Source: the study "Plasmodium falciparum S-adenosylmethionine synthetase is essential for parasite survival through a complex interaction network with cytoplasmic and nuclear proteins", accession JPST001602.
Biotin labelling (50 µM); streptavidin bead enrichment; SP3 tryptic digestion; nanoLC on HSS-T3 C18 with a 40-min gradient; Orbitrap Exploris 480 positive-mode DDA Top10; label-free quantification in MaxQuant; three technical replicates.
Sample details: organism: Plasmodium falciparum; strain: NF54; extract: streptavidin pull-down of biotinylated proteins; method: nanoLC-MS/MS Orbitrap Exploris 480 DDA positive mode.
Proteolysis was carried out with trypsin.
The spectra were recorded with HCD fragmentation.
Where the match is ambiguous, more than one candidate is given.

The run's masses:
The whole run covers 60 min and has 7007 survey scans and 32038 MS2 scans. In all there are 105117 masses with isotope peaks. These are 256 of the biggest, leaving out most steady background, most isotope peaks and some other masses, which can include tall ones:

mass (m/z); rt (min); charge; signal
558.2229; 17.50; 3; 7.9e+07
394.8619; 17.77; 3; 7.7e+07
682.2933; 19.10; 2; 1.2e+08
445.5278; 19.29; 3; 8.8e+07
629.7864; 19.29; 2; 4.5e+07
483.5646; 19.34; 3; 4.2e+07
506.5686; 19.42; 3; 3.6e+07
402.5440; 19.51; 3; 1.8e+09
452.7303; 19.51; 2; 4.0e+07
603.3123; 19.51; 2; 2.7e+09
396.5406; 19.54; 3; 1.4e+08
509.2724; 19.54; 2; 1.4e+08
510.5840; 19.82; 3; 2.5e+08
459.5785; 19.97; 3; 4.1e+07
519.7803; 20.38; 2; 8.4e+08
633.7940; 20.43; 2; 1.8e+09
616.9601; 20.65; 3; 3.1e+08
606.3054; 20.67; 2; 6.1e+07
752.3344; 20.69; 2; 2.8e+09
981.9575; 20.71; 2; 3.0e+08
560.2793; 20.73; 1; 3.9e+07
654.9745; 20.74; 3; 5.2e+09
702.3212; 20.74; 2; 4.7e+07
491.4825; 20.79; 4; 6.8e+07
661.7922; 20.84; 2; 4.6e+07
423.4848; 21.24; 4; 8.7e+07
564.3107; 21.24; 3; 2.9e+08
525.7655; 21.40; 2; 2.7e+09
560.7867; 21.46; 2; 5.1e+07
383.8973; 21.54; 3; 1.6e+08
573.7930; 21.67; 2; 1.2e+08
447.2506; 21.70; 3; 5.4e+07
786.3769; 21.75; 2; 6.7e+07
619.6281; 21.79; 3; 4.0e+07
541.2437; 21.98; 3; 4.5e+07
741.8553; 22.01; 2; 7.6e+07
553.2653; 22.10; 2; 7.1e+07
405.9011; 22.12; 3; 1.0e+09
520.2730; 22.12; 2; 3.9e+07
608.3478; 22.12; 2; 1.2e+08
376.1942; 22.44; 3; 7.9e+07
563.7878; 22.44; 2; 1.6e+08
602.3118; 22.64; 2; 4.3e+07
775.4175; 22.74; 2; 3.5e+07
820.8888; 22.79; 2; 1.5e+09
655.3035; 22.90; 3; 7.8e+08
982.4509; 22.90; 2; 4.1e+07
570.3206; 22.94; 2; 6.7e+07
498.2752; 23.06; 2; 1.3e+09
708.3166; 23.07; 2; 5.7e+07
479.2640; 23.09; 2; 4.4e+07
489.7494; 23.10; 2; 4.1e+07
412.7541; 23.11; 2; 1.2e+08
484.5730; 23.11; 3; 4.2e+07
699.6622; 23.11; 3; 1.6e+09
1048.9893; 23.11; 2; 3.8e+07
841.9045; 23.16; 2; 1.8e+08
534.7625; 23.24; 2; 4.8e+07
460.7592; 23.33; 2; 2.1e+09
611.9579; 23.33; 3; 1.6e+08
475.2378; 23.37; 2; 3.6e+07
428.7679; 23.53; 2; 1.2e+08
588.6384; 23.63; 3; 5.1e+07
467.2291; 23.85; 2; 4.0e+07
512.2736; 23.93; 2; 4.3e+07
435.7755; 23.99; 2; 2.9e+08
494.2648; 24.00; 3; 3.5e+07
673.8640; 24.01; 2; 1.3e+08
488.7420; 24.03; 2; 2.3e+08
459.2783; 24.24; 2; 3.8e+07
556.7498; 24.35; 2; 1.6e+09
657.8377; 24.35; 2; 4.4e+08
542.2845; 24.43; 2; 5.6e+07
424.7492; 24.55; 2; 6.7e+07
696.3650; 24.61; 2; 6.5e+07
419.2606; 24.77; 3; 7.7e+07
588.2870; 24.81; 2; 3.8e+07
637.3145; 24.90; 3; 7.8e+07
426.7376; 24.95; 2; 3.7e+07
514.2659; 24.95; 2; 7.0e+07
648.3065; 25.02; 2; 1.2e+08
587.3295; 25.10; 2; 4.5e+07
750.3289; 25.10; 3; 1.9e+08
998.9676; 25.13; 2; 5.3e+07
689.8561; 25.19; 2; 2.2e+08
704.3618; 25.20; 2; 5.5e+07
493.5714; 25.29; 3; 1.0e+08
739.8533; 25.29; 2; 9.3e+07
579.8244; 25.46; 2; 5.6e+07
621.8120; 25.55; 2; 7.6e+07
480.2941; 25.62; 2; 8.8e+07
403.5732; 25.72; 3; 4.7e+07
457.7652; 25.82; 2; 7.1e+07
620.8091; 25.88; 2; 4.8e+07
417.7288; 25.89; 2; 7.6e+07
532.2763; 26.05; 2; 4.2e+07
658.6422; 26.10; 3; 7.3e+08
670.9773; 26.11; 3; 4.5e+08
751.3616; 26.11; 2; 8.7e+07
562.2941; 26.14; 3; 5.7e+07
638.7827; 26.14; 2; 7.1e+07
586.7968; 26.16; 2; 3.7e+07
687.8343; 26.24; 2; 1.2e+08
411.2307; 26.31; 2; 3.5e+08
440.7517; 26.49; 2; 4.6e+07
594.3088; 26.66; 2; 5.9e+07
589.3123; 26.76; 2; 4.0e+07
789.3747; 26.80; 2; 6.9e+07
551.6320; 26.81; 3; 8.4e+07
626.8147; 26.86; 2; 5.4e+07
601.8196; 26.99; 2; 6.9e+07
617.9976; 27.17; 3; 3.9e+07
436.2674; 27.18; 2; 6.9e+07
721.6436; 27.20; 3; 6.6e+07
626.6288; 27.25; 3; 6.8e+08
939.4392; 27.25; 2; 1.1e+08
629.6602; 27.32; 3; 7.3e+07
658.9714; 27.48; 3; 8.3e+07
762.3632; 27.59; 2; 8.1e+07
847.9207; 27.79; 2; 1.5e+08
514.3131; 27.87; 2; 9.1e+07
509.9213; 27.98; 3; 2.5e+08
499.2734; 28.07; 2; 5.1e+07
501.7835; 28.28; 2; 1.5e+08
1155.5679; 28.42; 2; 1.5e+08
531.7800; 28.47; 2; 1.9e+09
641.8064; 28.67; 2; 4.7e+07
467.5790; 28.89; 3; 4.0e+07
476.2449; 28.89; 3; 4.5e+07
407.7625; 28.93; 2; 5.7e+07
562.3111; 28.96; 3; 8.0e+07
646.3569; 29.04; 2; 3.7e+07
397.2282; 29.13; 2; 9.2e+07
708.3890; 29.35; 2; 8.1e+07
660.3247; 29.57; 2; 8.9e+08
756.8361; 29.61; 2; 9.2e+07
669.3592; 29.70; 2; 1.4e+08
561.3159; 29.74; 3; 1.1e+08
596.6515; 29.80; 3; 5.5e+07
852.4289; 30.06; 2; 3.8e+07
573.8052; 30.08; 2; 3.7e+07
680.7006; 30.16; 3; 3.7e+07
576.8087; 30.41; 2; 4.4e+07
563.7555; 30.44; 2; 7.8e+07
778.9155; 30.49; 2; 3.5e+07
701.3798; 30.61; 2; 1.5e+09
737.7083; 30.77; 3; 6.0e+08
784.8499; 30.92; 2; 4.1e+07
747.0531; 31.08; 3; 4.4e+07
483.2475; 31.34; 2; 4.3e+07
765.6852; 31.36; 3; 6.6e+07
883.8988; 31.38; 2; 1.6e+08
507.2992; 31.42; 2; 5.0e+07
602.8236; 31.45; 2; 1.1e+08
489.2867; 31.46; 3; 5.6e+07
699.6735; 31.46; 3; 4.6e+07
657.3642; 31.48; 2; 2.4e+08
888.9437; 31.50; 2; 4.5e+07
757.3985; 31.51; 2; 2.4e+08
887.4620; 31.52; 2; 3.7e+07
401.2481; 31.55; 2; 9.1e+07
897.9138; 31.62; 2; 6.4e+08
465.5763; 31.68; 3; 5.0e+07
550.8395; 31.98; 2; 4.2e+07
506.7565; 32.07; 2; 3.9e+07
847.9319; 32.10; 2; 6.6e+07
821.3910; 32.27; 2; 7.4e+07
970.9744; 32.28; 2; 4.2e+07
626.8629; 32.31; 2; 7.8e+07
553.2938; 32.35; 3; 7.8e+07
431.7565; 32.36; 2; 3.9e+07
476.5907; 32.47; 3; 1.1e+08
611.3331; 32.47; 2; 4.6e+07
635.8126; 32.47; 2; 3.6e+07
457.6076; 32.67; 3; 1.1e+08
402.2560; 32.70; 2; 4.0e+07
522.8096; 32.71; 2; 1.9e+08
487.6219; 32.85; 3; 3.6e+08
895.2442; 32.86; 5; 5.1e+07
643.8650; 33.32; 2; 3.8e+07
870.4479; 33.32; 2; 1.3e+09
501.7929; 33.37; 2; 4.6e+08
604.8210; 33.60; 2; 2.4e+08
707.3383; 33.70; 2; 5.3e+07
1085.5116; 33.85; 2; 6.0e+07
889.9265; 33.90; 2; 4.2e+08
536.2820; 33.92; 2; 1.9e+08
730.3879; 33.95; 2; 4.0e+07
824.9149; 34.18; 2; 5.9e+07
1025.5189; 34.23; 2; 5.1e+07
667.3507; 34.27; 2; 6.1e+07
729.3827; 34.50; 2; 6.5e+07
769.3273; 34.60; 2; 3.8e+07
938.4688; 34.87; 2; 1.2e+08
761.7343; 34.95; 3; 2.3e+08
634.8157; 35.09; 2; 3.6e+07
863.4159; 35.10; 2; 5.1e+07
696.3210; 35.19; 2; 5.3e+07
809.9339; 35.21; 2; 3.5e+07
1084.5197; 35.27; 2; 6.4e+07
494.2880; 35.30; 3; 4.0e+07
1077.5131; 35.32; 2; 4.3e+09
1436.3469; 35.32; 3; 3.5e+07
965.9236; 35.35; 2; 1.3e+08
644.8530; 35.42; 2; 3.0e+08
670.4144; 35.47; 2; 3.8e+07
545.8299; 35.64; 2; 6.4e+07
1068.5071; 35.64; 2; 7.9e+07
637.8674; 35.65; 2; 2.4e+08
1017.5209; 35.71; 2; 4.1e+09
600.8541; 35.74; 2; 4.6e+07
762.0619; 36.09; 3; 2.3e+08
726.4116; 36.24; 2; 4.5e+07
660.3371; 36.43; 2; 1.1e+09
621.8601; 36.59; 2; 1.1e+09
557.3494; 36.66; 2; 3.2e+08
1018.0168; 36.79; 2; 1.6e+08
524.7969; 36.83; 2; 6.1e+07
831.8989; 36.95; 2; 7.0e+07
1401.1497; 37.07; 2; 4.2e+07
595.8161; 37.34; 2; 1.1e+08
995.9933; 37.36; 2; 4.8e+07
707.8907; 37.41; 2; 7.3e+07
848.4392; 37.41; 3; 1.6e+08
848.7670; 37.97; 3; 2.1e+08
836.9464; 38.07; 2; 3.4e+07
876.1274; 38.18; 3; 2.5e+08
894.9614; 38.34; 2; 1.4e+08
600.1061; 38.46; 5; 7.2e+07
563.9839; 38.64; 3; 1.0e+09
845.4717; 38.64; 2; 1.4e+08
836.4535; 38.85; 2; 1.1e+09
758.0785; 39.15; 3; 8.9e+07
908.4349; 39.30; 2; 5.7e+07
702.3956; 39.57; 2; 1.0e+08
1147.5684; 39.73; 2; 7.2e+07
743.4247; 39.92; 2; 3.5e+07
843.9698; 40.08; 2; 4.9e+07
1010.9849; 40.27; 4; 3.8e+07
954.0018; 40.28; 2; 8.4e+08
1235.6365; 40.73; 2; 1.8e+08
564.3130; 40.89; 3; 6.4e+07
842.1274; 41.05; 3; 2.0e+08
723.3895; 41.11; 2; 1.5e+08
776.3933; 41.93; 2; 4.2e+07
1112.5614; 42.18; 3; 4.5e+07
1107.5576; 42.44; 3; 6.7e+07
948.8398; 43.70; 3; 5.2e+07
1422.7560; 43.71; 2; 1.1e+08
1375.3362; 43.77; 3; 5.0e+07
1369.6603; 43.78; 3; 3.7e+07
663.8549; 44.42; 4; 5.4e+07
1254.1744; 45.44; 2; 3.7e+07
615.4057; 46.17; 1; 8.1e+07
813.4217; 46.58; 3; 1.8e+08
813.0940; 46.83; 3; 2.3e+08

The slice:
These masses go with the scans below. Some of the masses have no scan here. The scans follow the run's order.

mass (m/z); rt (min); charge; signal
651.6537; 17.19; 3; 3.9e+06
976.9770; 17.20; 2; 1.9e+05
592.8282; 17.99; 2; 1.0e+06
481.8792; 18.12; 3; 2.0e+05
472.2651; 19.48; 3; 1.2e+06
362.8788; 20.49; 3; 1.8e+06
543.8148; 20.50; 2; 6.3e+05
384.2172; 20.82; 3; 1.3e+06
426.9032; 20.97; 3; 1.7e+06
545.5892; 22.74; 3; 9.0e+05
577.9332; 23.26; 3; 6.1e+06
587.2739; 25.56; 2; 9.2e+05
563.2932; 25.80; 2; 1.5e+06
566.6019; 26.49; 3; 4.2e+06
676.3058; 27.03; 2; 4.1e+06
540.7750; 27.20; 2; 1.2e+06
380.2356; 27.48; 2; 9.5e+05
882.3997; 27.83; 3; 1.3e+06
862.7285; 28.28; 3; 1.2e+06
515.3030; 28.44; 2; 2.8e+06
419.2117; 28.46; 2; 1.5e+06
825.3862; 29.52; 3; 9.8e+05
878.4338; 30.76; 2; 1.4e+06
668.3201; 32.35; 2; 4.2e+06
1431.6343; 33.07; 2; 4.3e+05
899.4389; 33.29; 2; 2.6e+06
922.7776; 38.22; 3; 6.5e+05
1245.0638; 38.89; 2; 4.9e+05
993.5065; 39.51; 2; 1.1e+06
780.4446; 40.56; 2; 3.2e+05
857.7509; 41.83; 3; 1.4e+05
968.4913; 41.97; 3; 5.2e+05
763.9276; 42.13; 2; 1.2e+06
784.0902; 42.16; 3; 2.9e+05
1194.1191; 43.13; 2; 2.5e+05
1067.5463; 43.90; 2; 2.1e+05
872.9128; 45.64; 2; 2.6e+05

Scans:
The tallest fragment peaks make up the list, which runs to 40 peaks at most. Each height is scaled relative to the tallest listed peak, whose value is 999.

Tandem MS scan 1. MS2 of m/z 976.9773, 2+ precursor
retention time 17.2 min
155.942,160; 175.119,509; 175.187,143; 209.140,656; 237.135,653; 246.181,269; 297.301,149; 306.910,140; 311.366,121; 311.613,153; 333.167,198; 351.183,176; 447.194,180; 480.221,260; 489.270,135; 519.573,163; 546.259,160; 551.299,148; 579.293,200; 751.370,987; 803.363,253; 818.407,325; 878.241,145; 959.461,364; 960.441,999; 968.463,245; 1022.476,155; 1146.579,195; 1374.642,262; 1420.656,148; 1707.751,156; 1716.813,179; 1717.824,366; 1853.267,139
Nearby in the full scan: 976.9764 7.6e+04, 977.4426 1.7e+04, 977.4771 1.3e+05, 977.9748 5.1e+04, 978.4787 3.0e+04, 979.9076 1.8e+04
Ion assignments: 246.181 -> y2 +VK, 489.270 -> y4 +NE, 818.407 -> y7 +TNN, 1146.579 -> y10 +NTL, 1374.642 -> y12 +NN, 1716.813 -> y15 +NEV, 237.135 -> b2 +HV, 351.183 -> b3 +N, 480.221 -> b4 +E, 579.293 -> b5 +V, 1022.476 -> b9, 1707.751 -> b15, 333.167 -> b3-18, 209.140 -> a2, 551.299 -> a5, 968.463 -> p-17^2, 1717.824 -> y15 iso1
First choice: HVNEVNNNTLTNNNEVK
P(correct): 0.99

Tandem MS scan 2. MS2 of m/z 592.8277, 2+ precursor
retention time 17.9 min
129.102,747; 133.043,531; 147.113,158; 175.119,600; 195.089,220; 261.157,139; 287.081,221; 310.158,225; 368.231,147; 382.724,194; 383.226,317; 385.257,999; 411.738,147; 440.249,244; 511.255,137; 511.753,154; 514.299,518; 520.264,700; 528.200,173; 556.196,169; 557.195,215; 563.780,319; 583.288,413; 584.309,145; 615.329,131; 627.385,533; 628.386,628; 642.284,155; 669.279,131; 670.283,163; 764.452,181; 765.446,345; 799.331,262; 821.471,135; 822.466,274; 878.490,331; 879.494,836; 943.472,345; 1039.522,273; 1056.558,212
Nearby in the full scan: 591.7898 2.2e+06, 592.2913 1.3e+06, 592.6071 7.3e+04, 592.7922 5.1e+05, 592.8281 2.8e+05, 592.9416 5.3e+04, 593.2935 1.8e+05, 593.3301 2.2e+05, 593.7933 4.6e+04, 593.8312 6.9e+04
Ion assignments: 147.113 -> y1 +K, 261.157 -> y2 +N, 615.329 -> y3 +K[+226.0776], 943.472 -> y6 +DNV, 1056.558 -> y7 +L, 129.102 -> y1-18, 1039.522 -> y7-17, 520.264 -> y7-17^2, 584.309 -> p-17^2
First choice: KLDNVK[+226.0776]NK
P(correct): 0.90

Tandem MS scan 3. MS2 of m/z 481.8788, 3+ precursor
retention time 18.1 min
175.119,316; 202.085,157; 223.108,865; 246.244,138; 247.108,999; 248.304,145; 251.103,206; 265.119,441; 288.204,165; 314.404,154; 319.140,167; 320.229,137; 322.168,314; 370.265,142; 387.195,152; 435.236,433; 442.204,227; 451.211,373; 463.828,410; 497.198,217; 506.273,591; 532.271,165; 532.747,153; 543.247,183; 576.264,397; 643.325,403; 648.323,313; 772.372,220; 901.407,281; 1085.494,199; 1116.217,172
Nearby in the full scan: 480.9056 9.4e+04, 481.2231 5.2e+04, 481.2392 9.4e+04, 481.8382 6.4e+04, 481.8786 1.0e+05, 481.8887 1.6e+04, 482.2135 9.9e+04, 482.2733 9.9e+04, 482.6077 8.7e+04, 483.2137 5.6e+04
Ion assignments: 175.119 -> y1 +R, 435.236 -> y3 +PY, 506.273 -> y4 +A, 643.325 -> y5 +H, 322.168 -> y5^2, 772.372 -> y6 +E, 901.407 -> y7 +E, 451.211 -> y7^2, 532.747 -> y8^2 +Y, 576.264 -> y9^2 +S, 442.204 -> y7-18^2, 265.119 -> a2, 223.108 -> int. YS-28, 251.103 -> int. YS
First choice: EYSYEEHAPYR
P(correct): 0.99

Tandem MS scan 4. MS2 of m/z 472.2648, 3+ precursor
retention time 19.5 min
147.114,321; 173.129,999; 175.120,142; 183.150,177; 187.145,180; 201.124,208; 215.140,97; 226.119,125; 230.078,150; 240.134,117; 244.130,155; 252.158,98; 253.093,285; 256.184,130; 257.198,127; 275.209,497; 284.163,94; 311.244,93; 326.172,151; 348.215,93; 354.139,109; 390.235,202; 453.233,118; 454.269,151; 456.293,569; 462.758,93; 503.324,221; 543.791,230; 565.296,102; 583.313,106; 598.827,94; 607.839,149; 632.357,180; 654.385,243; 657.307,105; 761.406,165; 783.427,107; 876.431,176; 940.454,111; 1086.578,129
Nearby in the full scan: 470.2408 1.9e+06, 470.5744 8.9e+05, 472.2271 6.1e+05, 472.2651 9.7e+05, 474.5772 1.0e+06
Ion assignments: 147.114 -> y1 +K, 275.209 -> y2 +K, 390.235 -> y3 +D, 503.324 -> y4 +I, 252.158 -> y4^2, 632.357 -> y5 +E, 761.406 -> y6 +E, 876.431 -> y7 +D, 1086.578 -> y9 +PI, 543.791 -> y9^2, 607.839 -> y10^2 +K, 201.124 -> b2 +SL, 654.385 -> b6, 783.427 -> b7 +E, 257.198 -> y2-18, 598.827 -> y10-18^2, 173.129 -> a2, 244.130 -> int. DK, 326.172 -> int. PID, 454.269 -> int. KPID
First choice: SLKPIDEEIDKK
P(correct): 0.99

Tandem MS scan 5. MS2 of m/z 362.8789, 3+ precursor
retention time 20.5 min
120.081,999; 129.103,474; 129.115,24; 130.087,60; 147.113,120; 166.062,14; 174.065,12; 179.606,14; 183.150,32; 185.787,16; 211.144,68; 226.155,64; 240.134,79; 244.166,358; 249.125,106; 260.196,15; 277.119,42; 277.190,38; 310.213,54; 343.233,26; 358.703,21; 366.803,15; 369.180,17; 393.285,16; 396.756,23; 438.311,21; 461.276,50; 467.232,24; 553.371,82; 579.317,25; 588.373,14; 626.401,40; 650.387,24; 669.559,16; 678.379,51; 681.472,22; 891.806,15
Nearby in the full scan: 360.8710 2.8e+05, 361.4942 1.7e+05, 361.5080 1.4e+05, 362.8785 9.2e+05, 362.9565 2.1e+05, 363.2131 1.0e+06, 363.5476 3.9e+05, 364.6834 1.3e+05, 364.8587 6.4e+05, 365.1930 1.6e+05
Ion assignments: 147.113 -> y1 +K, 244.166 -> y2 +P, 343.233 -> y3 +V, 553.371 -> y5 +PL, 277.190 -> y5^2, 681.472 -> y6 +K, 277.119 -> b2 +FE, 129.103 -> y1-18, 130.087 -> y1-17, 226.155 -> y2-18, 438.311 -> y4-18, 396.756 -> y7-18^2, 461.276 -> y8-18^2, 249.125 -> a2, 183.150 -> int. PL-28, 211.144 -> int. PL, 310.213 -> int. PLV, 120.081 -> Imm-F
First choice: FEEKPLVPK
P(correct): 0.95

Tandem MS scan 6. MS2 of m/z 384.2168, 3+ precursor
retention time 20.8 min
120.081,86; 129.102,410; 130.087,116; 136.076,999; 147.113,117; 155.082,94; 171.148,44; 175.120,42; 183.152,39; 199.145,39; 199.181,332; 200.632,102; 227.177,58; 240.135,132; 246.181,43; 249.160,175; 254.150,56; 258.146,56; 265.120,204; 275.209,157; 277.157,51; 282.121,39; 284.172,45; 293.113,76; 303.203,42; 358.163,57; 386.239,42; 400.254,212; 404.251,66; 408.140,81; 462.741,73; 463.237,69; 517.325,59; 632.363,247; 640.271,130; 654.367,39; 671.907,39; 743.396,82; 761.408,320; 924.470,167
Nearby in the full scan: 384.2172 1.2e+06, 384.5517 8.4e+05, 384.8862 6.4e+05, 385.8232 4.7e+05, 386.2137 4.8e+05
Ion assignments: 147.113 -> y1 +K, 275.209 -> y2 +K, 404.251 -> y3 +E, 632.363 -> y5 +DI, 761.408 -> y6 +E, 924.470 -> y7 +Y, 462.741 -> y7^2, 227.177 -> b2 +II, 129.102 -> y1-18, 130.087 -> y1-17, 386.239 -> y3-18, 743.396 -> y6-18, 199.181 -> a2, 240.135 -> int. EK-18, 249.160 -> int. IY-28, 258.146 -> int. EK, 265.120 -> int. YE-28, 277.157 -> int. IY, 293.113 -> int. YE, 358.163 -> int. EDI, 408.140 -> int. YED, 136.076 -> Imm-Y
First choice: IIYEDIEKK
P(correct): 0.99

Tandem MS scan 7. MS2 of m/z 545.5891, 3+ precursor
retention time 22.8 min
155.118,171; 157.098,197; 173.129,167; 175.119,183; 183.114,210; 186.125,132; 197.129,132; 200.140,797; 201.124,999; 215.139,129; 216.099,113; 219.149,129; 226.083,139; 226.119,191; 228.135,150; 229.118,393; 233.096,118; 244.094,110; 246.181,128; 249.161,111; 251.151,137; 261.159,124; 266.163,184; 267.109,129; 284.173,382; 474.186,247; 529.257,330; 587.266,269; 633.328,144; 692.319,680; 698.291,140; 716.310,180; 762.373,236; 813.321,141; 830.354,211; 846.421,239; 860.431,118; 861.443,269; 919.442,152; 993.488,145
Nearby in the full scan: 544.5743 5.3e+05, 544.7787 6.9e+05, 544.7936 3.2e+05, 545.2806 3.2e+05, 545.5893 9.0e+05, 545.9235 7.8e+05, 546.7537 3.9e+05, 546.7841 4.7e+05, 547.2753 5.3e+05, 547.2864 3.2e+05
Ion assignments: 284.173 -> y2 +HK, 529.257 -> y4 +NM, 692.319 -> y5 +Y, 919.442 -> y7 +NI, 474.186 -> b4, 587.266 -> b5 +I, 716.310 -> b6 +E, 830.354 -> b7 +N, 266.163 -> y2-18, 226.119 -> b2-18, 698.291 -> b6-18, 813.321 -> b7-17
First choice: DKDDIENIYNMHK
P(correct): 0.99

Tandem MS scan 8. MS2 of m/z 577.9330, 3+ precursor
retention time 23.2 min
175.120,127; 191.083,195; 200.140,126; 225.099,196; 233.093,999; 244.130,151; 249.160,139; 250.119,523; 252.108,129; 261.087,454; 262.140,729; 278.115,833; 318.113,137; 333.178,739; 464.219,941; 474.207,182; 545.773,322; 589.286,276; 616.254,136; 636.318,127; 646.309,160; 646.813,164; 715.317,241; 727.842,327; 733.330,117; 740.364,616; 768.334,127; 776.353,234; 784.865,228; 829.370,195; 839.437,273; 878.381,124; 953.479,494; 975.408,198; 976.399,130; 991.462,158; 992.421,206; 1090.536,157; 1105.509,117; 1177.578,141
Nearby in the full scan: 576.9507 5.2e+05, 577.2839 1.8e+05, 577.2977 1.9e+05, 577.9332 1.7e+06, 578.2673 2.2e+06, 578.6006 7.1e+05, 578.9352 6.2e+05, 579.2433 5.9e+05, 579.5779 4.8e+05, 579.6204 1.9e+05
Ion assignments: none
First choice: unknown

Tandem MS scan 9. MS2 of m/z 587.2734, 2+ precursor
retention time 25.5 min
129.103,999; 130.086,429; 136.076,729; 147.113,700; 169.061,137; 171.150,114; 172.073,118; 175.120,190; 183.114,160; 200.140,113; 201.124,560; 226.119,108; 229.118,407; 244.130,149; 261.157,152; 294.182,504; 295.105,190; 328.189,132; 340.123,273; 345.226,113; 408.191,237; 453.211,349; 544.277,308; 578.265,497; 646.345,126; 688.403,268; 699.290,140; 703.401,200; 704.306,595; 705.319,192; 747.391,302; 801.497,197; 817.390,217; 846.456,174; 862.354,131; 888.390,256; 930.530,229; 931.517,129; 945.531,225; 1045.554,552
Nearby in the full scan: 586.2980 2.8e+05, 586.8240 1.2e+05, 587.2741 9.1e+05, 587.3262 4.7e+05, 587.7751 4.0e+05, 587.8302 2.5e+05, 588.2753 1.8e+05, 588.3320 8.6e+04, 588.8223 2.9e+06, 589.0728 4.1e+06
Ion assignments: 147.113 -> y1 +K, 294.182 -> y2 +F, 544.277 -> y4 +SY, 704.306 -> y5 +C[+57.0215], 817.390 -> y6 +I, 129.103 -> y1-18, 130.086 -> y1-17, 169.061 -> b2-17, 340.123 -> b4-17, 453.211 -> b5-17, 699.290 -> b7-18, 862.354 -> b8-18, 578.265 -> p-18^2, 172.073 -> int. GN, 136.076 -> Imm-Y
First choice: QGGNIC[+57.0215]SYFK
P(correct): 0.99

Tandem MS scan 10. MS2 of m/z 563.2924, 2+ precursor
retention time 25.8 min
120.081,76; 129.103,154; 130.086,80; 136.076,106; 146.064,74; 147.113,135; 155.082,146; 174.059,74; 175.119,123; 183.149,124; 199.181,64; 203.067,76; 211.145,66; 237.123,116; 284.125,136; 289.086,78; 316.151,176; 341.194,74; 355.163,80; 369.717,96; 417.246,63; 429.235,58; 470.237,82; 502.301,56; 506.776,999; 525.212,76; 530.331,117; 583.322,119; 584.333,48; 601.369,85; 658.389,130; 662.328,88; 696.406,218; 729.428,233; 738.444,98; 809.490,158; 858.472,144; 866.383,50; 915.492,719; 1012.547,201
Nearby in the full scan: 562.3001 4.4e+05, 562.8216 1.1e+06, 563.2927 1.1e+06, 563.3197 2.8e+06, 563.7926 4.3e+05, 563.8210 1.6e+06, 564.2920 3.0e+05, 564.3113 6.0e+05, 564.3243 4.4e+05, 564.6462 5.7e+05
Ion assignments: 147.113 -> y1 +K, 502.301 -> y4 +NQL, 601.369 -> y5 +V, 369.717 -> y6^2 +H, 174.059 -> b1 +[+42.0106]-M, 289.086 -> b2 +D, 525.212 -> b4 +VH, 866.383 -> b7 +VNQ, 129.103 -> y1-18, 130.086 -> y1-17, 146.064 -> a1
First choice: [+42.0106]-MDVHVNQLK
P(correct): 0.90
Apparently also in the isolation window: LPGEAQLIER [z=2] - 175.119 -> y1, 211.145 -> b2, 417.246 -> y3, 530.331 -> y4, 658.389 -> y5, 729.428 -> y6, 858.472 -> y7, 915.492 -> y8, 1012.547 -> y9

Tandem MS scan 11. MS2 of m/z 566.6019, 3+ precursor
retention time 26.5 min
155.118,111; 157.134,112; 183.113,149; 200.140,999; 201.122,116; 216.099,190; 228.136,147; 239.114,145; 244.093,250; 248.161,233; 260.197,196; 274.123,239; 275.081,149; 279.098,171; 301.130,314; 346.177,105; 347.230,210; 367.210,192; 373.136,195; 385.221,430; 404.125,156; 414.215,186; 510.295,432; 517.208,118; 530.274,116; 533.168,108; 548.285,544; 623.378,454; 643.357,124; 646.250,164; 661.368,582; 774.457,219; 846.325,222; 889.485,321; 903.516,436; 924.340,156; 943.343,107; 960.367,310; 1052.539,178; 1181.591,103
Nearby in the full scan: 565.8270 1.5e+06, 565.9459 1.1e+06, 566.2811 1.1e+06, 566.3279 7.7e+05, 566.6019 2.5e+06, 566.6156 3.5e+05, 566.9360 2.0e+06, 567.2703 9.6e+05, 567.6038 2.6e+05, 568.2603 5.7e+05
Ion assignments: 248.161 -> y2 +TK, 385.221 -> y3 +H, 548.285 -> y4 +Y, 661.368 -> y5 +L, 774.457 -> y6 +I, 889.485 -> y7 +D, 1052.539 -> y8 +Y, 1181.591 -> y9 +E, 274.123 -> b2 +LC[+57.0215], 517.208 -> b4 +NE, 646.250 -> b5 +E, 924.340 -> b7 +YD, 367.210 -> y3-18, 530.274 -> y4-18, 643.357 -> y5-18, 373.136 -> int. NEE, 404.125 -> int. C[+57.0215]NE, 414.215 -> int. LYH, 533.168 -> int. C[+57.0215]NEE
First choice: LC[+57.0215]NEEYDILYHTK
P(correct): 0.99
Apparently also in the isolation window: TDRDENDNIIYSLK [z=3] - 260.197 -> y2, 347.230 -> y3, 510.295 -> y4, 623.378 -> y5, 846.325 -> b7, 960.367 -> b8

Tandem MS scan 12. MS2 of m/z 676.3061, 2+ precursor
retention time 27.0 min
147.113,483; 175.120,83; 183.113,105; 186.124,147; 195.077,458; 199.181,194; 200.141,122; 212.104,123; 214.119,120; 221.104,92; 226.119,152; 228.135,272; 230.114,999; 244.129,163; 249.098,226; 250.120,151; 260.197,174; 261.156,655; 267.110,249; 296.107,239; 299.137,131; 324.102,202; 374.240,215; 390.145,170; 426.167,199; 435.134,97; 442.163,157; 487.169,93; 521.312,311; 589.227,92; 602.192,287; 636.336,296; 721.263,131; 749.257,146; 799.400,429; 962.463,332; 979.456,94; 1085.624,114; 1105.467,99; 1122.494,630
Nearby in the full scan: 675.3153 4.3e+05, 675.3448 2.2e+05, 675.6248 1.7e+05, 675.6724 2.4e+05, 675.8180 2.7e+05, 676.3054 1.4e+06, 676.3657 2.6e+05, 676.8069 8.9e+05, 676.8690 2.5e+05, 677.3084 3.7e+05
Ion assignments: 147.113 -> y1 +K, 261.156 -> y2 +N, 374.240 -> y3 +I, 521.312 -> y4 +F, 636.336 -> y5 +D, 799.400 -> y6 +Y, 962.463 -> y7 +Y, 1122.494 -> y8 +C[+57.0215], 230.114 -> b2 +TQ, 390.145 -> b3 +C[+57.0215], 244.129 -> y2-17, 1105.467 -> y8-17, 212.104 -> b2-18, 200.141 -> int. IN-28, 228.135 -> int. IN, 296.107 -> int. C[+57.0215]Y-28, 324.102 -> int. C[+57.0215]Y, 426.167 -> int. YDF, 442.163 -> int. YYD, 487.169 -> int. C[+57.0215]YY, 589.227 -> int. YYDF, 602.192 -> int. C[+57.0215]YYD
First choice: TQC[+57.0215]YYDFINK
P(correct): 0.99

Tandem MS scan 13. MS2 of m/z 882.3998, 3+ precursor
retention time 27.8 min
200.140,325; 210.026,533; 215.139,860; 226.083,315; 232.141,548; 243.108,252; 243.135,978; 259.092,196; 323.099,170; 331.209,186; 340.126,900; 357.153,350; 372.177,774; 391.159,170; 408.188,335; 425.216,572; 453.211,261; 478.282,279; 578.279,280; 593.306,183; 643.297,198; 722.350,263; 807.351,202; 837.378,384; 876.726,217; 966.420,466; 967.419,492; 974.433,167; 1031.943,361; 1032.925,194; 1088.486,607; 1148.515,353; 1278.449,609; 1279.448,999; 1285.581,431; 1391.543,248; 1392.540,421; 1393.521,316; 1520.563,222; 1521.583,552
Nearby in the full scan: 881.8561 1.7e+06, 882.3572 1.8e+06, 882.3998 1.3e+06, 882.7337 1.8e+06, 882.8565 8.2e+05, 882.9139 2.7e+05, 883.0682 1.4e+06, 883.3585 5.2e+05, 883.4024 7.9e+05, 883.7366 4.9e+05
Ion assignments: 578.279 -> y5, 807.351 -> y7 +ND, 1148.515 -> y10 +NNL, 1285.581 -> y11 +H, 643.297 -> y11^2, 974.433 -> y17^2, 1031.943 -> y18^2 +D, 1088.486 -> y19^2 +L, 243.108 -> b2 +QN, 357.153 -> b3 +N, 226.083 -> b2-17, 340.126 -> b3-17, 453.211 -> b4-17, 876.726 -> p-17^3
First choice: QNNILDDTDMSIHNNLNDTSNEK
P(correct): 0.90

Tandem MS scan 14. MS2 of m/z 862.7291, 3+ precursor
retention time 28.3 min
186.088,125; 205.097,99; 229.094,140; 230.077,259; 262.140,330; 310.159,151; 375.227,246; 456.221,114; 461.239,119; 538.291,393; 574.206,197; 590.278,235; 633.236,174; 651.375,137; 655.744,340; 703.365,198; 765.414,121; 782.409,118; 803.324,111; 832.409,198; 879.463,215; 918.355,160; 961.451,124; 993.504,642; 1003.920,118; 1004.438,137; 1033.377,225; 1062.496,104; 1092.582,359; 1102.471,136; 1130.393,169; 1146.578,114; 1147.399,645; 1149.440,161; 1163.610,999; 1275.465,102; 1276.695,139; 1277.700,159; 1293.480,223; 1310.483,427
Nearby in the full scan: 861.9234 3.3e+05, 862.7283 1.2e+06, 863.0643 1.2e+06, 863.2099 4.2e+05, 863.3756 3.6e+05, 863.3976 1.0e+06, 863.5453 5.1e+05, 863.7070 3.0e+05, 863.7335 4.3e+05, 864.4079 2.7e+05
Ion assignments: 262.140 -> y2 +DK, 375.227 -> y3 +L, 538.291 -> y4 +Y, 651.375 -> y5 +L, 765.414 -> y6 +N, 879.463 -> y7 +N, 993.504 -> y8 +N, 1092.582 -> y9 +V, 1163.610 -> y10 +A, 1276.695 -> y11 +I, 230.077 -> b2 +DN, 803.324 -> b7, 918.355 -> b8 +D, 1033.377 -> b9 +D, 574.206 -> b10^2 +N, 1310.483 -> b11 +Y, 655.744 -> b11^2, 1146.578 -> y10-17, 1130.393 -> b10-17, 229.094 -> int. NN, 456.221 -> int. NNNL, 1277.700 -> y11 iso1
First choice: DNDNKTDDDNYIAVNNNLYLDK
P(correct): 0.99

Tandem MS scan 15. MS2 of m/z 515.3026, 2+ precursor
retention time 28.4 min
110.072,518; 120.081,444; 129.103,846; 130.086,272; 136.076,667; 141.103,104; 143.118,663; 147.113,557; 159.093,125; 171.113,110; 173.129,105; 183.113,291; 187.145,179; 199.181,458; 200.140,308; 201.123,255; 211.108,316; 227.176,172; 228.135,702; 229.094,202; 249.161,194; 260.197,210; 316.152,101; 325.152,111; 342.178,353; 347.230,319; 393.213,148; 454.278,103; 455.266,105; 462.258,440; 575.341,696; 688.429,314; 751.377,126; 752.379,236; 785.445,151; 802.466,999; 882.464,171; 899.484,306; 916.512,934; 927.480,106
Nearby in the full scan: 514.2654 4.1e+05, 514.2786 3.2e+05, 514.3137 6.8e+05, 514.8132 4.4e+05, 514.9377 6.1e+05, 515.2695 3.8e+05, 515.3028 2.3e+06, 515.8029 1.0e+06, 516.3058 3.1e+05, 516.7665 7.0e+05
Ion assignments: 147.113 -> y1 +K, 260.197 -> y2 +I, 347.230 -> y3 +S, 462.258 -> y4 +D, 575.341 -> y5 +I, 688.429 -> y6 +L, 802.466 -> y7 +N, 916.512 -> y8 +N, 228.135 -> b2 +IN, 342.178 -> b3 +N, 455.266 -> b4 +L, 129.103 -> y1-18, 130.086 -> y1-17, 785.445 -> y7-17, 899.484 -> y8-17, 211.108 -> b2-17, 325.152 -> b3-17, 200.140 -> a2, 173.129 -> int. SI-28, 183.113 -> int. SI-18, 199.181 -> int. LI-28, 201.123 -> int. SI, 227.176 -> int. LI, 229.094 -> int. NN, 316.152 -> int. IDS
First choice: INNLIDSIK
P(correct): 0.99

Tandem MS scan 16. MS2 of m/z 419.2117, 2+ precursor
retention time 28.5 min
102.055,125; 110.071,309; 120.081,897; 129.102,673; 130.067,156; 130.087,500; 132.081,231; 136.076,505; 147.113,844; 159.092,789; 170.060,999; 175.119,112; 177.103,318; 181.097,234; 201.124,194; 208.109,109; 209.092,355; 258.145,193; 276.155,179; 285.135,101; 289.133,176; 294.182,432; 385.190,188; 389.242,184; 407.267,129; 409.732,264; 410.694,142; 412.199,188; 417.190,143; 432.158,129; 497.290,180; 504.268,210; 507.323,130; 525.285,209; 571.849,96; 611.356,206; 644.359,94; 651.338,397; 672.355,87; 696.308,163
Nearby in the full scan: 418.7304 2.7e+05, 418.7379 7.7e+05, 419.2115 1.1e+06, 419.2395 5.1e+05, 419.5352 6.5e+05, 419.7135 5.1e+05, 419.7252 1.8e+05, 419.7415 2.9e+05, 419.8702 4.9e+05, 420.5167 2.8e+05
Ion assignments: none
First choice: no confident match

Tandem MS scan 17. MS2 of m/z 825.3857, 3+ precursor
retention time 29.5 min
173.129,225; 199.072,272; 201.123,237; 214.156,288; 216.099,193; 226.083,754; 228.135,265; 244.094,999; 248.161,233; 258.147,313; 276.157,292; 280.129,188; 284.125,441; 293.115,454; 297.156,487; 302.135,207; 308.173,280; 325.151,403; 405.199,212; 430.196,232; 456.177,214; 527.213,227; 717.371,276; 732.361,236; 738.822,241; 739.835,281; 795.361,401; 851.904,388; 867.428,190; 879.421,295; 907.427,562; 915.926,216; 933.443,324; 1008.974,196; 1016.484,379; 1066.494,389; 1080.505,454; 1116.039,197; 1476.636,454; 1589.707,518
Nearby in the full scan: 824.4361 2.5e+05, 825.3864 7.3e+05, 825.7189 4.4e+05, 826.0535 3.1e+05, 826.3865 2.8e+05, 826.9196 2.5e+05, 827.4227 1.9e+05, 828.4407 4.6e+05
Ion assignments: 276.157 -> y2 +EK, 405.199 -> y3 +E, 732.361 -> y6 +NNV, 879.421 -> y7 +F, 1016.484 -> y8 +H, 1476.636 -> y12, 738.822 -> y12^2, 1589.707 -> y13 +I, 795.361 -> y13^2, 851.904 -> y14^2 +I, 915.926 -> y15^2 +Q, 1008.974 -> y17^2 +SV, 1066.494 -> y18^2 +D, 1116.039 -> y19^2 +V, 244.094 -> b2 +EN, 258.147 -> y2-18, 907.427 -> y15-17^2, 226.083 -> b2-18, 325.151 -> b3-18, 527.213 -> b5-18, 867.428 -> b8-18, 216.099 -> a2, 228.135 -> int. VQ, 284.125 -> int. VDS-18, 302.135 -> int. VDS, 430.196 -> int. DSVQ
First choice: ENVDSVQIIDDTEHFNNVEEK
P(correct): 0.99

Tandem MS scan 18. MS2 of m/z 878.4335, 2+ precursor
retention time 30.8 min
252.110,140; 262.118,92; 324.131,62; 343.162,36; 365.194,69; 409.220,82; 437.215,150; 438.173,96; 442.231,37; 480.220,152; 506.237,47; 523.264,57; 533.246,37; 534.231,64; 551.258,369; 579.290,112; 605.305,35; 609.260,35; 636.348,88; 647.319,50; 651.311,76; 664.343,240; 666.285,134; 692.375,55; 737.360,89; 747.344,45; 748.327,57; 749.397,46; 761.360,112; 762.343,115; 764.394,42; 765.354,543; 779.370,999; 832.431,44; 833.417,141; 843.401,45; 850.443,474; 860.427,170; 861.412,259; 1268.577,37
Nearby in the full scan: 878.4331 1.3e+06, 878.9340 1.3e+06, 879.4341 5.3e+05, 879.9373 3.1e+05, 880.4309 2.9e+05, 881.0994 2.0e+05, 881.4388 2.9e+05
Ion assignments: 832.431 -> y7, 1268.577 -> y11, 262.118 -> b2 +FN
First choice: FNIIDTYGNNTLQDK
P(correct): 0.60

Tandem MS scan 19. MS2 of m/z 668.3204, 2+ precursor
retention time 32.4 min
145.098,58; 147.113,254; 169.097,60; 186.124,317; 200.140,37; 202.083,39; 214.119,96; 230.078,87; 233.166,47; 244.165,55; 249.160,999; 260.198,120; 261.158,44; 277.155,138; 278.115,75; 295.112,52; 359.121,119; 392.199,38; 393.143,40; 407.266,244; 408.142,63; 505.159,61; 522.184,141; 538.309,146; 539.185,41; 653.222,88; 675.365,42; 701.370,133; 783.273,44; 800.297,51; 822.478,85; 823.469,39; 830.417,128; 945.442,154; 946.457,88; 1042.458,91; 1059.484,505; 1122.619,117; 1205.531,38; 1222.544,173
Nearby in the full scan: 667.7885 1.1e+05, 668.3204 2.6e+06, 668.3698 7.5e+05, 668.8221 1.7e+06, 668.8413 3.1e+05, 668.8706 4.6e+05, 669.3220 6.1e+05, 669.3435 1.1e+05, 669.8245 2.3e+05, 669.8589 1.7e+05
Ion assignments: 147.113 -> y1 +K, 260.198 -> y2 +L, 407.266 -> y3 +F, 538.309 -> y4 +M, 701.370 -> y5 +Y, 830.417 -> y6 +E, 945.442 -> y7 +D, 1059.484 -> y8 +N, 1222.544 -> y9 +Y, 277.155 -> b2 +LY, 1042.458 -> y8-17, 1205.531 -> y9-17, 249.160 -> a2, 202.083 -> int. ND-28, 230.078 -> int. ND, 233.166 -> int. FL-28, 261.158 -> int. FL, 278.115 -> int. YN, 295.112 -> int. YM, 359.121 -> int. NDE, 392.199 -> int. MFL, 393.143 -> int. YND, 408.142 -> int. DEY, 522.184 -> int. YNDE, 539.185 -> int. DEYM
First choice: LYNDEYMFLK
P(correct): 0.99

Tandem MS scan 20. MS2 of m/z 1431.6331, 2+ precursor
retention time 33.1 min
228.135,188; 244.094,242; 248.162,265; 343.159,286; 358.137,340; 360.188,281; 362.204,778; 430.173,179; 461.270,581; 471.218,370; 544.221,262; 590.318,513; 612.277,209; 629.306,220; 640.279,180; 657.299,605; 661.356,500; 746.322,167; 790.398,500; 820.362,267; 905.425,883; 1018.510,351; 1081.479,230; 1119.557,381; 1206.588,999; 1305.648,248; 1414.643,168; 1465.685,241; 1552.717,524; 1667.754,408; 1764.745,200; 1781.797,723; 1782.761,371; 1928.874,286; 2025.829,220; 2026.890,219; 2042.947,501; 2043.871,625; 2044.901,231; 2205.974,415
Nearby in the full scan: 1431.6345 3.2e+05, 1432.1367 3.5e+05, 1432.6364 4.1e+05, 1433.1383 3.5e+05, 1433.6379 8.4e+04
Ion assignments: 248.162 -> y2 +TK, 362.204 -> y3 +N, 461.270 -> y4 +V, 590.318 -> y5 +E, 661.356 -> y6 +A, 790.398 -> y7 +E, 905.425 -> y8 +D, 1018.510 -> y9 +I, 1119.557 -> y10 +T, 1206.588 -> y11 +S, 1305.648 -> y12 +V, 1465.685 -> y13 +C[+57.0215], 1552.717 -> y14 +S, 1667.754 -> y15 +D, 1781.797 -> y16 +N, 1928.874 -> y17 +F, 2205.974 -> y19 +YN, 228.135 -> b2 +LN, 343.159 -> b3 +D, 471.218 -> b4 +Q, 657.299 -> b5 +W, 820.362 -> b6 +Y, 1081.479 -> b8 +NF, 1764.745 -> y16-17, 640.279 -> b5-17, 629.306 -> a5, 244.094 -> int. DQ, 358.137 -> int. NDQ, 430.173 -> int. DQW, 544.221 -> int. NDQW
First choice: LNDQWYNFNDSC[+57.0215]VSTIDEAEVNTK
P(correct): 0.99

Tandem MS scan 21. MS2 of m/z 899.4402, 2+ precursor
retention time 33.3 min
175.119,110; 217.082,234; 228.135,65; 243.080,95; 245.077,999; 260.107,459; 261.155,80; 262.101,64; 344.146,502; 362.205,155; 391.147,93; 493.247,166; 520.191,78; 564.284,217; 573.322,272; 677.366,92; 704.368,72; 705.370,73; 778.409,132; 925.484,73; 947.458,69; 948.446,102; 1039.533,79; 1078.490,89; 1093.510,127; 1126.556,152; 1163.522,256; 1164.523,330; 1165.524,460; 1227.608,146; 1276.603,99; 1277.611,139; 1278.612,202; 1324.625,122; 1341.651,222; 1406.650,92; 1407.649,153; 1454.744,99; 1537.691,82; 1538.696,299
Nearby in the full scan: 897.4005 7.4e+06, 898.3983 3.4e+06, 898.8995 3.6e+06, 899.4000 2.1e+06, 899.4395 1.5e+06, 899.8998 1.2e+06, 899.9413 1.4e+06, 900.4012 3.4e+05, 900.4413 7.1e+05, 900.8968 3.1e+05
Ion assignments: 261.155 -> y2 +NK, 362.205 -> y3 +T, 493.247 -> y4 +M, 564.284 -> y5 +A, 677.366 -> y6 +L, 778.409 -> y7 +T, 925.484 -> y8 +F, 1039.533 -> y9 +N, 1126.556 -> y10 +S, 1227.608 -> y11 +T, 1341.651 -> y12 +N, 1454.744 -> y13 +L, 245.077 -> b2 +DE, 344.146 -> b3 +V, 1324.625 -> y12-17, 217.082 -> a2, 228.135 -> int. LN
First choice: DEVLNTSNFTLAMTNK
P(correct): 0.99

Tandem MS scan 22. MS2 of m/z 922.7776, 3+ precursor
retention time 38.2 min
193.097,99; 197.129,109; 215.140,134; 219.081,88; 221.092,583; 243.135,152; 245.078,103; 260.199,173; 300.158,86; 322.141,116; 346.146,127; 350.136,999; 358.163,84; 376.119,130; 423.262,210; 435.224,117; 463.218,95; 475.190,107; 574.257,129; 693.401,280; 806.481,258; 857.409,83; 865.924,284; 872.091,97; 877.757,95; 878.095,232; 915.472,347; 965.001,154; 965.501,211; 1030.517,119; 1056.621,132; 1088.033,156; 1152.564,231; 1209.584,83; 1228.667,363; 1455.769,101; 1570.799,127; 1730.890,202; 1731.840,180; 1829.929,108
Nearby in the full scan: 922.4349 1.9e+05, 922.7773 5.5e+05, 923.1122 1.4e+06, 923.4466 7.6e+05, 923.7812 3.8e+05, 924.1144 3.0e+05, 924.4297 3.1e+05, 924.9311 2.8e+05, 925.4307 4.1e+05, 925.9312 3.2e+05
Ion assignments: 260.199 -> y2 +IK, 423.262 -> y3 +Y, 693.401 -> y6 +GNV, 806.481 -> y7 +I, 1056.621 -> y9 +HI, 1228.667 -> y11 +GD, 1455.769 -> y13 +NI, 1570.799 -> y14 +D, 865.924 -> y15^2 +C[+57.0215], 1829.929 -> y16 +V, 915.472 -> y16^2, 965.001 -> y17^2 +V, 1030.517 -> y18^2 +M, 1088.033 -> y19^2 +D, 1152.564 -> y20^2 +E, 221.092 -> b2 +YG, 350.136 -> b3 +E, 463.218 -> b4 +I, 857.409 -> y15-17^2, 574.257 -> b5-18, 193.097 -> a2, 322.141 -> a3, 435.224 -> a4, 215.140 -> int. EI-28, 243.135 -> int. EI, 245.078 -> int. ED, 300.158 -> int. GEI, 346.146 -> int. DMV, 358.163 -> int. IED, 376.119 -> int. EDM, 475.190 -> int. EDMV, 965.501 -> y17^2 iso1
First choice: YGEIEDMVVC[+57.0215]DNIGDHIIGNVYIK
P(correct): 0.99

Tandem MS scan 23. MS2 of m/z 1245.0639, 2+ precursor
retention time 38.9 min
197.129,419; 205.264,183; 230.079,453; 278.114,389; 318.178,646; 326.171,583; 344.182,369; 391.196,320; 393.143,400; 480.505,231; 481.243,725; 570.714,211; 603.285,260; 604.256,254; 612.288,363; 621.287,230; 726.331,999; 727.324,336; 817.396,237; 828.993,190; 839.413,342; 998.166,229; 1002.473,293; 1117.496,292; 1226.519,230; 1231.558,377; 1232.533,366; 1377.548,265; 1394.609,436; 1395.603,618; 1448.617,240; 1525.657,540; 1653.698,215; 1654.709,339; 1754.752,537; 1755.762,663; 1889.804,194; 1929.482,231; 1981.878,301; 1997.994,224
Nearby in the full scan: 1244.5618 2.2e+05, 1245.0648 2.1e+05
Ion assignments: 318.178 -> y3 +GNK, 481.243 -> y4 +Y, 612.288 -> y5 +M, 726.331 -> y6 +N, 839.413 -> y7 +I, 1002.473 -> y8 +Y, 1117.496 -> y9 +D, 1231.558 -> y10 +N, 1394.609 -> y11 +Y, 1525.657 -> y12 +M, 1653.698 -> y13 +Q, 1754.752 -> y14 +T, 1981.878 -> y16 +NL, 344.182 -> b3 +ITE, 621.287 -> b5 +YN, 197.129 -> b2-18, 326.171 -> b3-18, 603.285 -> b5-18, 604.256 -> b5-17, 817.396 -> b7-18, 230.079 -> int. ND, 278.114 -> int. YN, 391.196 -> int. YNL, 393.143 -> int. YND, 1395.603 -> y11 iso1, 1654.709 -> y13 iso1, 1755.762 -> y14 iso1
First choice: ITEYNLTQMYNDYINMYGNK isolated at M+1
P(correct): 0.99

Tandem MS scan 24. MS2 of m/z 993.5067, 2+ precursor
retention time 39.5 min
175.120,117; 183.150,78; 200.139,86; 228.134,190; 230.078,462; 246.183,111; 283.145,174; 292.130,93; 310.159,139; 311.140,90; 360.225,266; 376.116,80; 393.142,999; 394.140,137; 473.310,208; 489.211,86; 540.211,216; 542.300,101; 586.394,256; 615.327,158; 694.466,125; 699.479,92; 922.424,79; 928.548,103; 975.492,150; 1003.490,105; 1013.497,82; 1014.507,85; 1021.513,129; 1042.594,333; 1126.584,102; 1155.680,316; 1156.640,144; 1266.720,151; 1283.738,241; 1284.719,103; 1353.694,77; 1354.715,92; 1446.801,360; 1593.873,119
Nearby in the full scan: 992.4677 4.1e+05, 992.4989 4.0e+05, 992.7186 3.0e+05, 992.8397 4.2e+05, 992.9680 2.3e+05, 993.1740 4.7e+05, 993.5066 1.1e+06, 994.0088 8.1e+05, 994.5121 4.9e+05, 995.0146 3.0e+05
Ion assignments: 246.183 -> y2 +VK, 360.225 -> y3 +N, 473.310 -> y4 +L, 586.394 -> y5 +L, 699.479 -> y6 +I, 928.548 -> y8 +ND, 1042.594 -> y9 +N, 1155.680 -> y10 +L, 1283.738 -> y11 +Q, 1446.801 -> y12 +Y, 1593.873 -> y13 +F, 230.078 -> b2 +ND, 393.142 -> b3 +Y, 540.211 -> b4 +F, 1266.720 -> y11-17, 376.116 -> b3-17, 200.139 -> int. LN-28, 228.134 -> int. LN, 283.145 -> int. YF-28, 292.130 -> int. YQ, 311.140 -> int. YF
First choice: NDYFYQLNNDILLNVK
P(correct): 0.99

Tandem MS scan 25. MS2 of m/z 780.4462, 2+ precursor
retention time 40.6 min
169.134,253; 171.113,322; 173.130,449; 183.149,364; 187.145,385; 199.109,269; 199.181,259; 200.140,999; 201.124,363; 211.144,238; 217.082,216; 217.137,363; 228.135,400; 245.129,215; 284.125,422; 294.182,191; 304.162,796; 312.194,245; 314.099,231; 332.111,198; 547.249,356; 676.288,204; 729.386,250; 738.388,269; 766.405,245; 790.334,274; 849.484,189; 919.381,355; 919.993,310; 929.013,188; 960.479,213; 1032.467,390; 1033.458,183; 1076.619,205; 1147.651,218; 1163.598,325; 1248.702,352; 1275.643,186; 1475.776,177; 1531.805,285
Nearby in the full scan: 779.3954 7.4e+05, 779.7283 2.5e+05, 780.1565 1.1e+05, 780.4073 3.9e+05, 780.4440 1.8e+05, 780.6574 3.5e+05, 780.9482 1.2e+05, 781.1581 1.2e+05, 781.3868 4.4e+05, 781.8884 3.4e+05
Ion assignments: 849.484 -> y7, 1076.619 -> y9 +NL, 1147.651 -> y10 +A, 1248.702 -> y11 +T, 199.109 -> b2 +TP, 312.194 -> b3 +L, 294.182 -> b3-18, 171.113 -> a2
First choice: TPLTANLNIFNLTK
P(correct): 0.90

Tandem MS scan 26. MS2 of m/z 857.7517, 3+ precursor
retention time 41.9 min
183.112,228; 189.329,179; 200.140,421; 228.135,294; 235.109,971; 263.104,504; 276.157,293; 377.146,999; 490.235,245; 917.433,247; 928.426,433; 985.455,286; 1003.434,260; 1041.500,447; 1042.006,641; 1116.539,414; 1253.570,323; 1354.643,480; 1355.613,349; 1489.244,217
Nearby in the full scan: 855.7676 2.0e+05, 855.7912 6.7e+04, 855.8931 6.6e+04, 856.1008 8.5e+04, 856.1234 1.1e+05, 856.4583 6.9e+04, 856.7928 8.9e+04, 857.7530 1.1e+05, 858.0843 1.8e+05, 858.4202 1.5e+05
Ion assignments: 276.157 -> y2 +EK, 1003.434 -> y8, 1116.539 -> y9 +L, 1253.570 -> y10 +H, 1354.643 -> y11 +T, 928.426 -> y16^2, 1041.500 -> y18^2 +LL, 263.104 -> b2 +DF, 377.146 -> b3 +N, 490.235 -> b4 +I, 235.109 -> a2, 200.140 -> int. NI-28, 228.135 -> int. NI, 1042.006 -> y18^2 iso1
First choice: DFNILLDDASITHLSFSNEYEK
P(correct): 0.90

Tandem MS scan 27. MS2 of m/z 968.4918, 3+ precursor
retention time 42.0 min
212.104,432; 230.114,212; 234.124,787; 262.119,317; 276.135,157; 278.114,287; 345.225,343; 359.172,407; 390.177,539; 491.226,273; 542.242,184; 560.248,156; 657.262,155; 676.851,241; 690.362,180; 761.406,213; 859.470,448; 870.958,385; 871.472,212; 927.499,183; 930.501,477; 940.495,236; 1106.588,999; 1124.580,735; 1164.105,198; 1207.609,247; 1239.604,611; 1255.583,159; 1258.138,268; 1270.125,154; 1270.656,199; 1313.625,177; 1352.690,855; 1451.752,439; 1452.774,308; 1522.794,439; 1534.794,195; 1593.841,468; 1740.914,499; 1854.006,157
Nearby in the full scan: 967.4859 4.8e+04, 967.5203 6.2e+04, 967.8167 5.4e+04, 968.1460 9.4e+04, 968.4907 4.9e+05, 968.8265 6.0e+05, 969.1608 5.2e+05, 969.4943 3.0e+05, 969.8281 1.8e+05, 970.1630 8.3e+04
Ion assignments: 345.225 -> y3 +VAR, 859.470 -> y9, 930.501 -> y10 +A, 1124.580 -> y12 +GH, 1239.604 -> y13 +D, 1352.690 -> y14 +I, 676.851 -> y14^2, 1451.752 -> y15 +V, 1522.794 -> y16 +A, 1593.841 -> y17 +A, 1740.914 -> y18 +F, 870.958 -> y18^2, 1854.006 -> y19 +L, 927.499 -> y19^2, 1106.588 -> y22^2 +PNF, 262.119 -> b2 +NF, 390.177 -> b3 +Q, 491.226 -> b4 +T, 560.248 -> b5-18, 234.124 -> a2, 212.104 -> int. NP, 230.114 -> int. QT, 276.135 -> int. FQ, 359.172 -> int. PNF, 690.362 -> int. PNFLFA
First choice: NFQTSNPNFLFAAVIDGHAGGTIADVAR
P(correct): 0.99

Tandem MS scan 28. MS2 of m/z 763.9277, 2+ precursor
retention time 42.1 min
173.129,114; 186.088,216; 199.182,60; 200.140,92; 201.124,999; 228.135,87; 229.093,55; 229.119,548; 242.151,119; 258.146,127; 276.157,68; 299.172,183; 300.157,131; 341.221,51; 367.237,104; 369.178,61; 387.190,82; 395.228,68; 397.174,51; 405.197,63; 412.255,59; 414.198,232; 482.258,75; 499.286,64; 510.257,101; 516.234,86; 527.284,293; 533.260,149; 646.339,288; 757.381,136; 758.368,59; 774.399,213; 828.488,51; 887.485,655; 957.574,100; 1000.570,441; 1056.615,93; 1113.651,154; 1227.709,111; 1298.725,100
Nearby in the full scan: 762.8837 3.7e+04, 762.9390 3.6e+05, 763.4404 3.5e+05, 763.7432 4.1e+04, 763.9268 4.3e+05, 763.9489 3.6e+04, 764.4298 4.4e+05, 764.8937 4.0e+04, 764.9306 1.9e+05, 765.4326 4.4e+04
Ion assignments: 276.157 -> y2 +EK, 405.197 -> y3 +E, 533.260 -> y4 +Q, 646.339 -> y5 +L, 774.399 -> y6 +Q, 887.485 -> y7 +L, 1000.570 -> y8 +I, 1113.651 -> y9 +L, 1227.709 -> y10 +N, 1298.725 -> y11 +A, 229.119 -> b2 +DI, 300.157 -> b3 +A, 414.198 -> b4 +N, 527.284 -> b5 +L, 258.146 -> y2-18, 387.190 -> y3-18, 516.234 -> y4-17, 757.381 -> y6-17, 397.174 -> b4-17, 510.257 -> b5-17, 201.124 -> a2, 499.286 -> a5, 186.088 -> int. AN, 200.140 -> int. NL-28, 228.135 -> int. NL, 242.151 -> int. LQ, 299.172 -> int. IAN, 341.221 -> int. NLI, 412.255 -> int. IANL
First choice: DIANLILQLQEEK
P(correct): 0.99

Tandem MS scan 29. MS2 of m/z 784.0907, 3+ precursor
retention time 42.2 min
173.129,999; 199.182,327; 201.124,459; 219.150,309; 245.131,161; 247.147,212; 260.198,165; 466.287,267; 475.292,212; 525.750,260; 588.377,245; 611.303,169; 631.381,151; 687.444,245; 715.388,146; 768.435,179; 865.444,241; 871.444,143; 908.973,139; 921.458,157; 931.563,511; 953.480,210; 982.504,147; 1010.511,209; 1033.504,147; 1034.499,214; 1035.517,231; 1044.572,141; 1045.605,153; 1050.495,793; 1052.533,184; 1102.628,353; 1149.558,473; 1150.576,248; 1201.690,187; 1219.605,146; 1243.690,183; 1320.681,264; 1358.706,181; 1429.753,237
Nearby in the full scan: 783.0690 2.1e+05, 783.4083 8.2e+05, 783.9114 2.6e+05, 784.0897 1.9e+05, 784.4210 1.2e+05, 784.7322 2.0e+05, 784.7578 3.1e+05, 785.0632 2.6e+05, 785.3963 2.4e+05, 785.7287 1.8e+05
Ion assignments: 260.198 -> y2 +LK, 475.292 -> y4 +NT, 588.377 -> y5 +I, 687.444 -> y6 +V, 931.563 -> y8 +PF, 466.287 -> y8^2, 1045.605 -> y9 +N, 1102.628 -> y10 +G, 1201.690 -> y11 +V, 921.458 -> b7, 1050.495 -> b8 +E, 525.750 -> b8^2, 1149.558 -> b9 +V
First choice: YRPEFLDEVVGNPFVINTLK
P(correct): 0.99
Apparently also in the isolation window: TVMGFSGELADAQYLHELLTR [z=3] - 201.124 -> b2, 631.381 -> y5, 1243.690 -> y10, 1358.706 -> y11, 1429.753 -> y12

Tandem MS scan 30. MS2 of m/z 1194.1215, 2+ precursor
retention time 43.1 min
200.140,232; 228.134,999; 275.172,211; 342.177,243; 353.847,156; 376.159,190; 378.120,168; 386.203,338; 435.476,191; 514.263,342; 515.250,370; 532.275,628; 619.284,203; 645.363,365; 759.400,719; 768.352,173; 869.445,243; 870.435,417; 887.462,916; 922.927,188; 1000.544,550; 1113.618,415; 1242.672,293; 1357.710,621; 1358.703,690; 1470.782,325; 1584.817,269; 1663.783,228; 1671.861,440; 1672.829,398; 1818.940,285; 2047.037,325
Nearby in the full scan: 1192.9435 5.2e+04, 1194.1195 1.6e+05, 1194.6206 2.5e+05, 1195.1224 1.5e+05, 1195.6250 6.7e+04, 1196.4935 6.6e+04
Ion assignments: 275.172 -> y2 +QK, 532.275 -> y4 +QE, 645.363 -> y5 +I, 759.400 -> y6 +N, 887.462 -> y7 +Q, 1000.544 -> y8 +I, 1113.618 -> y9 +L, 1242.672 -> y10 +E, 1357.710 -> y11 +D, 1470.782 -> y12 +I, 1584.817 -> y13 +N, 1671.861 -> y14 +S, 1818.940 -> y15 +F, 2047.037 -> y18 +GGN, 228.134 -> b2 +IN, 386.203 -> y3-18, 514.263 -> y4-18, 515.250 -> y4-17, 869.445 -> y7-18, 870.435 -> y7-17, 200.140 -> a2, 342.177 -> int. NIGG, 376.159 -> int. GGNF, 1358.703 -> y11 iso1
First choice: INIGGNFSNIDELIQNIQEQK
P(correct): 0.99

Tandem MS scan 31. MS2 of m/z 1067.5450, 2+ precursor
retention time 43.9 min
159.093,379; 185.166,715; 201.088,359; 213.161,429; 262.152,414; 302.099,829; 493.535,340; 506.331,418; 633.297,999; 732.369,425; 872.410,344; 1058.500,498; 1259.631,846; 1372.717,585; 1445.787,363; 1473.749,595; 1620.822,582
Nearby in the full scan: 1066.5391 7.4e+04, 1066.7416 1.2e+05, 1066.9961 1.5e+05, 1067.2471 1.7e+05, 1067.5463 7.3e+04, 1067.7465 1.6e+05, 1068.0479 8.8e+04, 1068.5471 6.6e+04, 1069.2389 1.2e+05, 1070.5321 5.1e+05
Ion assignments: 506.331 -> y4, 1259.631 -> y10, 1372.717 -> y11 +L, 1473.749 -> y12 +T, 1620.822 -> y13 +F, 213.161 -> b2 +IV, 185.166 -> a2, 302.099 -> int. N[+0.9840]GE
First choice: IVN[+0.9840]GEFTLTDTYC[+57.0215]IFVIK
P(correct): 0.90

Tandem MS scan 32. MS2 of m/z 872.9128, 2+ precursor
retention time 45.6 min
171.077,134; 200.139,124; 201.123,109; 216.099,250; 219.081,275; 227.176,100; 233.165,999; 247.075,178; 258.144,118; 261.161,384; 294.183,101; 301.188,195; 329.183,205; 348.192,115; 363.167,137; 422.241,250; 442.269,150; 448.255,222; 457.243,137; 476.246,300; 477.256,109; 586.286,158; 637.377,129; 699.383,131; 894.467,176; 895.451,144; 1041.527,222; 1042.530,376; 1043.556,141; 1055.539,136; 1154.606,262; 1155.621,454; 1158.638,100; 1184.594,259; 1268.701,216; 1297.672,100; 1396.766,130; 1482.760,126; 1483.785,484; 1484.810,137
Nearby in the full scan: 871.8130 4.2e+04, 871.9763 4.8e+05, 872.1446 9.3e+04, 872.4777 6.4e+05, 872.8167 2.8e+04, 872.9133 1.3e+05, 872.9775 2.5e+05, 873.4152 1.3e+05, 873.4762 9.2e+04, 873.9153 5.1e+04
Ion assignments: 294.183 -> y2 +FK, 457.243 -> y3 +Y, 586.286 -> y4 +E, 699.383 -> y5 +I, 1055.539 -> y8 +NEI, 1184.594 -> y9 +E, 1297.672 -> y10 +L, 247.075 -> b2 +DM, 219.081 -> a2
First choice: DMNSLENEIIEYFK
P(correct): 0.99
Apparently also in the isolation window: FISGAILFEETLFQK [z=2] - 261.161 -> b2, 348.192 -> b3, 422.241 -> y3, 1041.527 -> y8, 1154.606 -> y9

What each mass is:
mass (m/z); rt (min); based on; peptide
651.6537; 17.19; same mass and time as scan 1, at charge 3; HVNEVNNNTLTNNNEVK
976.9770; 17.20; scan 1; HVNEVNNNTLTNNNEVK
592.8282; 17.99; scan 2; KLDNVK[+226.0776]NK
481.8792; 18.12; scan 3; EYSYEEHAPYR
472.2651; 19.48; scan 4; SLKPIDEEIDKK
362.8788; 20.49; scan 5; FEEKPLVPK
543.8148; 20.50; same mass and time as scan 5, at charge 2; FEEKPLVPK
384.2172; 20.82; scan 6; IIYEDIEKK
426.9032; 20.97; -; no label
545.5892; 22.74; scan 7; DKDDIENIYNMHK
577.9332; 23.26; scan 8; no label
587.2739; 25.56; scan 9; QGGNIC[+57.0215]SYFK
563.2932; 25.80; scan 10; [+42.0106]-MDVHVNQLK
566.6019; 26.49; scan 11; LC[+57.0215]NEEYDILYHTK
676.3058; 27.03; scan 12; TQC[+57.0215]YYDFINK
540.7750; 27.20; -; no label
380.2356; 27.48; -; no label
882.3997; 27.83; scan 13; QNNILDDTDMSIHNNLNDTSNEK
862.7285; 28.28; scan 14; DNDNKTDDDNYIAVNNNLYLDK
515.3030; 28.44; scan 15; INNLIDSIK
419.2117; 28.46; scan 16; no label
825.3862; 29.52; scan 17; ENVDSVQIIDDTEHFNNVEEK
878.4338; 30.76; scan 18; FNIIDTYGNNTLQDK (uncertain)
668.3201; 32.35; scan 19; LYNDEYMFLK
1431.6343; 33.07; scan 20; LNDQWYNFNDSC[+57.0215]VSTIDEAEVNTK
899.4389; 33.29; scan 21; DEVLNTSNFTLAMTNK
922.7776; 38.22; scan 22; YGEIEDMVVC[+57.0215]DNIGDHIIGNVYIK
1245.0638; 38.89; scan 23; ITEYNLTQMYNDYINMYGNK isolated at M+1
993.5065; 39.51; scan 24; NDYFYQLNNDILLNVK
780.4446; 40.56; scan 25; TPLTANLNIFNLTK
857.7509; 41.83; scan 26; DFNILLDDASITHLSFSNEYEK
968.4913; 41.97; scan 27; NFQTSNPNFLFAAVIDGHAGGTIADVAR
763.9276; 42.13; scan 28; DIANLILQLQEEK
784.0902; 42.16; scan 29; YRPEFLDEVVGNPFVINTLK
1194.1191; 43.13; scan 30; INIGGNFSNIDELIQNIQEQK
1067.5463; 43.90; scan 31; IVN[+0.9840]GEFTLTDTYC[+57.0215]IFVIK
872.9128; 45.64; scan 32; DMNSLENEIIEYFK